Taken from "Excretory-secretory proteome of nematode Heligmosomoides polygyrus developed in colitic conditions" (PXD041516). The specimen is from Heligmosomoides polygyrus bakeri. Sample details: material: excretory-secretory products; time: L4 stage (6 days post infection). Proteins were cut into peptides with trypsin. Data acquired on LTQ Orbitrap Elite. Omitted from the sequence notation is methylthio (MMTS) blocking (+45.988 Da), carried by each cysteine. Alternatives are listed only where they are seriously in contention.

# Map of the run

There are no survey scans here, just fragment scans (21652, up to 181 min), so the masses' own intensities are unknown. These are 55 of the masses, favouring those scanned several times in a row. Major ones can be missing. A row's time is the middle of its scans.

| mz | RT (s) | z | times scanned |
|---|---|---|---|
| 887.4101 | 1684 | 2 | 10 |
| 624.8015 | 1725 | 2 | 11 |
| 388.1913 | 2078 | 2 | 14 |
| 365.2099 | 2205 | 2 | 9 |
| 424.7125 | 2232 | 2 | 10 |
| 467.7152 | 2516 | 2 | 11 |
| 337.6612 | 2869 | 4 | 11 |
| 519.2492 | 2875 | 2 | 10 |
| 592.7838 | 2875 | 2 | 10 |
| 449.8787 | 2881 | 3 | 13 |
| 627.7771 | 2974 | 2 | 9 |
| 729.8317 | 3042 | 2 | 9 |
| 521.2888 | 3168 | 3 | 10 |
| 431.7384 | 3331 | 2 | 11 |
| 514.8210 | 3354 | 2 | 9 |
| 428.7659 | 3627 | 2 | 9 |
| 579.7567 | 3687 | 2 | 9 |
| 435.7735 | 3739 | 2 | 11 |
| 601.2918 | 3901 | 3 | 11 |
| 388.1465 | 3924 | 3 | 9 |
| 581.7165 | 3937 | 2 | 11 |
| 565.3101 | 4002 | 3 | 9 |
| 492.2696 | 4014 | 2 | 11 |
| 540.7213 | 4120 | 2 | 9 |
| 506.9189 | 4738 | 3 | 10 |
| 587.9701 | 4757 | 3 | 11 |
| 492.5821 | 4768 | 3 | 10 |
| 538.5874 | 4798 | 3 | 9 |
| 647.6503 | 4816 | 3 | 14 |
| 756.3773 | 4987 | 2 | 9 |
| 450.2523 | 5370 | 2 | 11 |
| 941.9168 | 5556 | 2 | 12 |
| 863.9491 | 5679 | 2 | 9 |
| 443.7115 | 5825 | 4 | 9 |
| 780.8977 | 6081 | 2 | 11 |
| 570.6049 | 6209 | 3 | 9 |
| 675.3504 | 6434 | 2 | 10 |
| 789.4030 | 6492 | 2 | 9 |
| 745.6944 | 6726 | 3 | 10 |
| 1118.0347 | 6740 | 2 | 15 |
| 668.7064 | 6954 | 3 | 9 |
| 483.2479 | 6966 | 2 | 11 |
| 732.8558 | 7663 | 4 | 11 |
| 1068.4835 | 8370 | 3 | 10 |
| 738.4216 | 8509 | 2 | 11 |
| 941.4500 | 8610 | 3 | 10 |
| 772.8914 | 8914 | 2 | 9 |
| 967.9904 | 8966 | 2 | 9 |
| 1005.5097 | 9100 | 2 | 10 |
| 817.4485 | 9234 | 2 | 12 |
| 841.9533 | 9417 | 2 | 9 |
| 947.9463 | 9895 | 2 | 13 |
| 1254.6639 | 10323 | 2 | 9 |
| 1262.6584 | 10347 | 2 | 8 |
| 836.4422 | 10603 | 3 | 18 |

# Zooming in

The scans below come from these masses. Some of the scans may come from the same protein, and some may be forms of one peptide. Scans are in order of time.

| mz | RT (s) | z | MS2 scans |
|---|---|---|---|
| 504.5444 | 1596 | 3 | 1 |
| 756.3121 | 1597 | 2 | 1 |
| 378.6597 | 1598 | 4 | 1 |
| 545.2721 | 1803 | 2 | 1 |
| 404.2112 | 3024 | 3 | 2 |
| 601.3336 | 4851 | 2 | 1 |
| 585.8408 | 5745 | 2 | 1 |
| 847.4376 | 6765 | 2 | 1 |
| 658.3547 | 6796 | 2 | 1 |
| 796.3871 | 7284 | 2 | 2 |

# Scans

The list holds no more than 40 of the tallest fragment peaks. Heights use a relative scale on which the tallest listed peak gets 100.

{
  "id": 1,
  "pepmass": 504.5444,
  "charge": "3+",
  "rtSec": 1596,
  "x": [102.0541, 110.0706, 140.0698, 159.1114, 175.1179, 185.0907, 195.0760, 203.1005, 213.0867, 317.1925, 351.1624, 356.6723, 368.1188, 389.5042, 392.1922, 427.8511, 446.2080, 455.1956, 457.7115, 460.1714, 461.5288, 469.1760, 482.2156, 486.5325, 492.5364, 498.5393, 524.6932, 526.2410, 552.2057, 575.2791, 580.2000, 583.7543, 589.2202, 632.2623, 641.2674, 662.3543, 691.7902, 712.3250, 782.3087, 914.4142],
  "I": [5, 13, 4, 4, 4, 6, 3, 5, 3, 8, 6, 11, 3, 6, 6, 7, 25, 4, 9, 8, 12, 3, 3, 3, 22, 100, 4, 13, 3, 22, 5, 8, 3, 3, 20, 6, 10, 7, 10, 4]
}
Candidate sequences: {"ETDDHMAHEEAAR": "99%"}
Source protein: Annexin (HPBE_LOCUS16847, A0A3P8E4E5)
Fragment assignments: 175.12 -> y1, 317.19 -> y3, 575.28 -> y5, 356.67 -> y6^2, 392.19 -> y7^2, 914.41 -> y8, 457.71 -> y8^2, 526.24 -> y9^2, 583.75 -> y10^2, 389.50 -> y10^3, 641.27 -> y11^2, 691.79 -> y12^2, 461.53 -> y12^3, 469.18 -> b8^2, 632.26 -> y11-18^2, 213.09 -> b2-18, 580.20 -> b5-18, 460.17 -> b8-18^2, 524.69 -> b9-18^2, 589.22 -> b10-18^2, 102.05 -> a1, 203.10 -> a2, 498.54 -> prec-18^3, 368.12 -> DDH internal, 110.07 -> imm(H)

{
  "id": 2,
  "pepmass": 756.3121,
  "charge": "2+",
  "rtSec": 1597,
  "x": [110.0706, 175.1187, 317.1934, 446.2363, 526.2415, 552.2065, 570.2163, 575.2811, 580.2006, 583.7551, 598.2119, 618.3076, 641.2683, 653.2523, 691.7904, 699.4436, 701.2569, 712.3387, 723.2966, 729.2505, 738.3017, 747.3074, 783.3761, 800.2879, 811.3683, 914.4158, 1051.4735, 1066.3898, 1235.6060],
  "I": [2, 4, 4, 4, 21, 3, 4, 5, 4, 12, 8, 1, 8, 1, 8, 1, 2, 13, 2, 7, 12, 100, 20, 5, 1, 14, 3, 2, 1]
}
The same neutral mass as scan 1, at another charge and at about the same time. Shared peaks include that scan's y1, y3, y5, y8, y9^2, y10^2, y11^2 and y12^2.
Candidate sequences: {"ETDDHMAHEEAAR": "99%"}
Source protein: Annexin (HPBE_LOCUS16847, A0A3P8E4E5)
Fragment assignments: 175.12 -> y1, 317.19 -> y3, 446.24 -> y4, 575.28 -> y5, 712.34 -> y6, 783.38 -> y7, 914.42 -> y8, 1051.47 -> y9, 526.24 -> y9^2, 583.76 -> y10^2, 641.27 -> y11^2, 691.79 -> y12^2, 598.21 -> b5, 729.25 -> b6, 800.29 -> b7, 1066.39 -> b9, 580.20 -> b5-18, 570.22 -> a5, 701.26 -> a6, 747.31 -> prec-18^2, 110.07 -> imm(H)

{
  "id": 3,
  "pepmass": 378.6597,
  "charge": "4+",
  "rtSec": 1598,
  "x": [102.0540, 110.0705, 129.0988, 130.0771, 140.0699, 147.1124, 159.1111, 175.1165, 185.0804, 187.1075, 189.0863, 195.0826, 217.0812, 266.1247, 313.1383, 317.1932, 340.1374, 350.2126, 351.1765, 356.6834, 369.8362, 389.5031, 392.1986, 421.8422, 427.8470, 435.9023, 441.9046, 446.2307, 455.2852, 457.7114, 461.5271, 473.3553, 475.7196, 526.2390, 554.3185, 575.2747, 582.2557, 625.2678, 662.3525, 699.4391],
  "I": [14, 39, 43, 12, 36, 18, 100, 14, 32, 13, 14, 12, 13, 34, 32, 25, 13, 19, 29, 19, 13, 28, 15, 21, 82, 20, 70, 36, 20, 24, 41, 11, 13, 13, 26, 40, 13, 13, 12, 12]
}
Same neutral mass as scan 2, at another charge and at about the same time. The peaks in common include that scan's y1, y3, y4, y5 and y9^2.
Candidate sequences: {"ETDDHMAHEEAAR": "99%"}
Source protein: Annexin (HPBE_LOCUS16847, A0A3P8E4E5)
Fragment assignments: 175.12 -> y1, 317.19 -> y3, 446.23 -> y4, 575.27 -> y5, 392.20 -> y7^2, 457.71 -> y8^2, 526.24 -> y9^2, 389.50 -> y10^3, 427.85 -> y11^3, 461.53 -> y12^3, 102.05 -> a1, 110.07 -> imm(H)

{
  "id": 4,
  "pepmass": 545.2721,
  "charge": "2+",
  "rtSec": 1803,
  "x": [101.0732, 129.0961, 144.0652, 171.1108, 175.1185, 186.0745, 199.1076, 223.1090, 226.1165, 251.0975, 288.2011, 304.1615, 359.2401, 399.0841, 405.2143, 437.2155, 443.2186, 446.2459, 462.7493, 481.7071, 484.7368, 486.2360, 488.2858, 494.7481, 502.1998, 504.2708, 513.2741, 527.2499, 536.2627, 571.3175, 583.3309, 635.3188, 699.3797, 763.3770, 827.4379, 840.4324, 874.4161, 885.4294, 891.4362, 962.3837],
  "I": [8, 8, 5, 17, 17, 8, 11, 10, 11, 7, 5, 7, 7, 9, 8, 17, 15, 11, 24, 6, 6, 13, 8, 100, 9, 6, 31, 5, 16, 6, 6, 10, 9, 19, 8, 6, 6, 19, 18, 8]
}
Candidate sequences: {"TPQQM[Oxidation]EAIR": "99%"}
Source protein: Annexin (HPBE_LOCUS16847, A0A3P8E4E5)
Fragment assignments: 175.12 -> y1, 288.20 -> y2, 359.24 -> y3, 488.29 -> y4, 635.32 -> y5, 763.38 -> y6, 891.44 -> y7, 494.75 -> y8^2, 199.11 -> b2, 571.32 -> y5-64, 699.38 -> y6-64, 827.44 -> y7-64, 874.42 -> y7-17, 462.75 -> y8-64^2, 486.24 -> y8-17^2, 437.22 -> b4-18, 171.11 -> a2, 513.27 -> prec-64^2, 536.26 -> prec-18^2, 226.12 -> PQ internal

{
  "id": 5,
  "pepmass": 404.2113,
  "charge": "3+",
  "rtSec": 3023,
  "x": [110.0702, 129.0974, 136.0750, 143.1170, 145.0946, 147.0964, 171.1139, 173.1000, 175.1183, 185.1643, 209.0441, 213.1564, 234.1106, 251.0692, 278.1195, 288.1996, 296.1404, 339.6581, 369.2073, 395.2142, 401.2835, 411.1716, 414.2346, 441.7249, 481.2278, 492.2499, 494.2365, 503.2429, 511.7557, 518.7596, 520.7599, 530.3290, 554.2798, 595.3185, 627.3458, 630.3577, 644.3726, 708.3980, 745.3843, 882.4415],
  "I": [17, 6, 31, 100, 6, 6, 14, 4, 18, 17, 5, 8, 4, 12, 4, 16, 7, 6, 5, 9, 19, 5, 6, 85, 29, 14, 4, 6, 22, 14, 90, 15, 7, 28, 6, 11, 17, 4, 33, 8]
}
Candidate sequences: {"GLGTHDNDLIR": "99%"}
Source protein: Annexin (HPBE_LOCUS16847, A0A3P8E4E5)
Fragment assignments: 175.12 -> y1, 288.20 -> y2, 401.28 -> y3, 630.36 -> y5, 745.38 -> y6, 882.44 -> y7, 441.72 -> y7^2, 492.25 -> y8^2, 520.76 -> y9^2, 171.11 -> b2, 518.76 -> b10^2, 511.76 -> y9-18^2, 143.12 -> a2, 110.07 -> imm(H)

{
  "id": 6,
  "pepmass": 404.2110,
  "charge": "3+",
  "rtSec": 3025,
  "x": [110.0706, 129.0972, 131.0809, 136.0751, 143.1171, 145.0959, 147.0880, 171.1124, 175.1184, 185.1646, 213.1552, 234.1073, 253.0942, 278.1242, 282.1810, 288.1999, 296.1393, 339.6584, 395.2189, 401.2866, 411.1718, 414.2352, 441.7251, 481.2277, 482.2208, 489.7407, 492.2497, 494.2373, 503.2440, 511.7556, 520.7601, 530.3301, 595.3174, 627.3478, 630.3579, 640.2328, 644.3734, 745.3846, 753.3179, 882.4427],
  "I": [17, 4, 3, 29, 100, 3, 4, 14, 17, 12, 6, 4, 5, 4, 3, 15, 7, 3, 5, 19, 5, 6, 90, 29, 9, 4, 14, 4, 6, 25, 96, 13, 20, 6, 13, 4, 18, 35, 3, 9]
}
Same precursor as scan 5 and at about the same time. Shared peaks include that scan's y2, y3, y5, y6, y7, y7^2, y8^2 and y9^2.
Candidate sequences: {"GLGTHDNDLIR": "99%"}
Source protein: Annexin (HPBE_LOCUS16847, A0A3P8E4E5)
Fragment assignments: 175.12 -> y1, 288.20 -> y2, 401.29 -> y3, 630.36 -> y5, 745.38 -> y6, 882.44 -> y7, 441.73 -> y7^2, 492.25 -> y8^2, 520.76 -> y9^2, 171.11 -> b2, 511.76 -> y9-18^2, 143.12 -> a2, 253.09 -> HD internal, 110.07 -> imm(H)

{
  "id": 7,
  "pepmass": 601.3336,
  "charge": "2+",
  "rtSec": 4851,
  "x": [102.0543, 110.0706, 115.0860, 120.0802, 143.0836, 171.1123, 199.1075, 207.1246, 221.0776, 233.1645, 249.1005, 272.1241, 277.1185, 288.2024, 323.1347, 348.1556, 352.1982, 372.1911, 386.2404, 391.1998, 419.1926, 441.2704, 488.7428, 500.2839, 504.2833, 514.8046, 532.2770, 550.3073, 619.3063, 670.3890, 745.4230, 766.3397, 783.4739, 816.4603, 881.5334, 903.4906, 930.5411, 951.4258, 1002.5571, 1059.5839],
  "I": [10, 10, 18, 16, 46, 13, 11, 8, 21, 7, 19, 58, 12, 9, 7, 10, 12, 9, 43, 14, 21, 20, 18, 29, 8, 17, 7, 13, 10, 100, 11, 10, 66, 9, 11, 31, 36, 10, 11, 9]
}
Candidate sequences: {"AAEFLAVNPAAK": "99%"}
Source protein: GST N-terminal domain-containing protein (HPBE_LOCUS3884, A0A183FCJ3)
Fragment assignments: 386.24 -> y4, 500.28 -> y5, 670.39 -> y7, 783.47 -> y8, 930.54 -> y9, 1059.58 -> y10, 143.08 -> b2, 272.12 -> b3, 419.19 -> b4, 532.28 -> b5, 115.09 -> a2, 391.20 -> a4, 504.28 -> a5, 171.11 -> AV internal, 277.12 -> EF internal, 348.16 -> AEF internal, 102.05 -> imm(E), 120.08 -> imm(F)

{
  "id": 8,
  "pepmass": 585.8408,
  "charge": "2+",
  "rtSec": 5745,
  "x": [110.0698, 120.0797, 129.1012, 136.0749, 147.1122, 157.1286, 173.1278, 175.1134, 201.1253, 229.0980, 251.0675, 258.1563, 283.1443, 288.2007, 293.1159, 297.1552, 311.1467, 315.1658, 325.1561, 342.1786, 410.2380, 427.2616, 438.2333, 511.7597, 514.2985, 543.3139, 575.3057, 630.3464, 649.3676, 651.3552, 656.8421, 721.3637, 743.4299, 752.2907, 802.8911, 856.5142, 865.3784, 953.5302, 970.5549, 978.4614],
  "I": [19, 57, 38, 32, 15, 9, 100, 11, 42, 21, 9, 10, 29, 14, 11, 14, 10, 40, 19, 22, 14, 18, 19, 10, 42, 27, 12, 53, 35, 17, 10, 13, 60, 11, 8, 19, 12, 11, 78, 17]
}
Candidate sequences: {"TVNLLSPDALK": "99%"}
Source protein: GST N-terminal domain-containing protein (HPBE_LOCUS3884, A0A183FCJ3)
Fragment assignments: 147.11 -> y1, 543.31 -> y5, 630.35 -> y6, 743.43 -> y7, 856.51 -> y8, 970.55 -> y9, 201.13 -> b2, 315.17 -> b3, 129.10 -> y1-18, 953.53 -> y9-17, 297.16 -> b3-18, 410.24 -> b4-18, 173.13 -> a2

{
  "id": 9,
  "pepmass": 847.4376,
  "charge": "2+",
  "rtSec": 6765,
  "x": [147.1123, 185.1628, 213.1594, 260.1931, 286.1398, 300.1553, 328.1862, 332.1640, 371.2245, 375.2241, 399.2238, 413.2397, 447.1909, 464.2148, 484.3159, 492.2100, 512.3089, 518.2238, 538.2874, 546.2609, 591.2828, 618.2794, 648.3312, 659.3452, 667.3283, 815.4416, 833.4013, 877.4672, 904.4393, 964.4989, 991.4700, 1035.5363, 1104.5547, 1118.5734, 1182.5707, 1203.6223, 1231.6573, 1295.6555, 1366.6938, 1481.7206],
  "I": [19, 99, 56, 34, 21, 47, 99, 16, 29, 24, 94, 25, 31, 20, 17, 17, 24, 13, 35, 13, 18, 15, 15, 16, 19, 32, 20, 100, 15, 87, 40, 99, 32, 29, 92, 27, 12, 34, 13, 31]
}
Candidate sequences: {"LVDALM[Oxidation]ASPLEYDLK": "99%"}
Source protein: Annexin (HPBE_LOCUS16847, A0A3P8E4E5)
Fragment assignments: 147.11 -> y1, 375.22 -> y3, 538.29 -> y4, 667.33 -> y5, 877.47 -> y7, 964.50 -> y8, 1035.54 -> y9, 1182.57 -> y10, 1295.66 -> y11, 648.33 -> y11^2, 1366.69 -> y12, 1481.72 -> y13, 213.16 -> b2, 328.19 -> b3, 399.22 -> b4, 512.31 -> b5, 659.35 -> b6, 1118.57 -> y10-64, 1231.66 -> y11-64, 185.16 -> a2, 484.32 -> a5, 815.44 -> prec-64^2, 286.14 -> VDA internal, 300.16 -> DAL internal, 332.16 -> ALM[Oxidation] internal, 447.19 -> DALM[Oxidation] internal, 618.28 -> PLEYD internal
Probably co-isolated: GYDGVVISAGGGPLGCVK (2+, m/z 847.92): 492.21 -> b5, 833.40 -> y9, 904.44 -> y10, 991.47 -> y11, 1104.55 -> y12, 1203.62 -> y13

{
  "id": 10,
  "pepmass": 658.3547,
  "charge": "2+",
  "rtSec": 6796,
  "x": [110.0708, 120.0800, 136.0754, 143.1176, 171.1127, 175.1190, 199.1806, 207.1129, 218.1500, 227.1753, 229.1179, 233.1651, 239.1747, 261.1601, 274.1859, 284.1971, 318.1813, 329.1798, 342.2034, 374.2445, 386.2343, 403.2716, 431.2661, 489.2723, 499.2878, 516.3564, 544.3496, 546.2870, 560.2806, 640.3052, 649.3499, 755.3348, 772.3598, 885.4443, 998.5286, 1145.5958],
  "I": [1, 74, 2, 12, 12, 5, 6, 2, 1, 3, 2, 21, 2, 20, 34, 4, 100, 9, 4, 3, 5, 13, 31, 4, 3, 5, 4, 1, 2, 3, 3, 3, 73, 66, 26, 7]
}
Candidate sequences: {"GLFLIDPNGDVR": "99%"}
Source protein: thioredoxin-dependent peroxiredoxin (HPBE_LOCUS10208, A0A183FQZ8)
Fragment assignments: 175.12 -> y1, 274.19 -> y2, 560.28 -> y5, 772.36 -> y7, 885.44 -> y8, 998.53 -> y9, 1145.60 -> y10, 171.11 -> b2, 318.18 -> b3, 431.27 -> b4, 544.35 -> b5, 640.31 -> y6-17, 755.33 -> y7-17, 143.12 -> a2, 403.27 -> a4, 516.36 -> a5, 649.35 -> prec-18^2, 199.18 -> LI-28 internal, 227.18 -> LI internal, 229.12 -> ID internal, 233.17 -> LF-28 internal, 261.16 -> LF internal, 342.20 -> LID internal, 374.24 -> LFL internal, 489.27 -> FLID internal, 120.08 -> imm(F)

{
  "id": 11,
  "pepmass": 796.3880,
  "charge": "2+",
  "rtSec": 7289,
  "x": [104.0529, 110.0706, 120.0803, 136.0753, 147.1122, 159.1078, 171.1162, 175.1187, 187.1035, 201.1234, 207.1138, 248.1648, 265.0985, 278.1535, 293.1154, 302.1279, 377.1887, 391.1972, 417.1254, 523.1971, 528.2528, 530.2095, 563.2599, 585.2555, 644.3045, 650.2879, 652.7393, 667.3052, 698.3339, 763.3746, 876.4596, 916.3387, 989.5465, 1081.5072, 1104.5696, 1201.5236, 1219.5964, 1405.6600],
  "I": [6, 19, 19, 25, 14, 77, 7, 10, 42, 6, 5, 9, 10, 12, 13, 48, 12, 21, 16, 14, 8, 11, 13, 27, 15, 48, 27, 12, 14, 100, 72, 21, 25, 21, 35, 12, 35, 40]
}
Candidate sequences: {"SVDADDLILSDWSR": "90%"}
Source protein: Uncharacterized protein (HPBE_LOCUS16050, A0A3P8BHU0)
Fragment assignments: 175.12 -> y1, 563.26 -> y4, 650.29 -> y5, 763.37 -> y6, 876.46 -> y7, 989.55 -> y8, 1104.57 -> y9, 1219.60 -> y10, 1405.66 -> y12, 201.12 -> LS internal, 417.13 -> DADD internal

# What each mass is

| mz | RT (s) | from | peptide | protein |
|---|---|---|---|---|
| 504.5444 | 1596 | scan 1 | ETDDHMAHEEAAR | Annexin (A0A3P8E4E5) |
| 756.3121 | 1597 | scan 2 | ETDDHMAHEEAAR | Annexin (A0A3P8E4E5) |
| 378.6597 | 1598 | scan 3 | ETDDHMAHEEAAR | Annexin (A0A3P8E4E5) |
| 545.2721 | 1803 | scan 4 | TPQQM[Oxidation]EAIR | Annexin (A0A3P8E4E5) |
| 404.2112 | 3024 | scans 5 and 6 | GLGTHDNDLIR | Annexin (A0A3P8E4E5) |
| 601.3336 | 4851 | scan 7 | AAEFLAVNPAAK | GST N-terminal domain-containing protein (A0A183FCJ3) |
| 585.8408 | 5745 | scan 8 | TVNLLSPDALK | GST N-terminal domain-containing protein (A0A183FCJ3) |
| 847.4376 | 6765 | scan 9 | LVDALM[Oxidation]ASPLEYDLK | Annexin (A0A3P8E4E5) |
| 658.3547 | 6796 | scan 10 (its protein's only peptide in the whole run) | GLFLIDPNGDVR | thioredoxin-dependent peroxiredoxin (A0A183FQZ8) (rests on one peptide) |
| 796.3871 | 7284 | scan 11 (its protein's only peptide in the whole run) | SVDADDLILSDWSR | Uncharacterized protein (A0A3P8BHU0) (rests on one peptide) |

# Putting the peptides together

- Scans 1, 2, 3, 4, 5, 6 and 9: 4 peptides of Annexin (HPBE_LOCUS16847, A0A3P8E4E5). These scans cover residues 28-42, 66-74, 114-126 and 211-221 of its 256 residues.
- Scans 7 and 8: 2 peptides of GST N-terminal domain-containing protein (HPBE_LOCUS3884, A0A183FCJ3). These scans cover residues 35-57 of its 115 residues.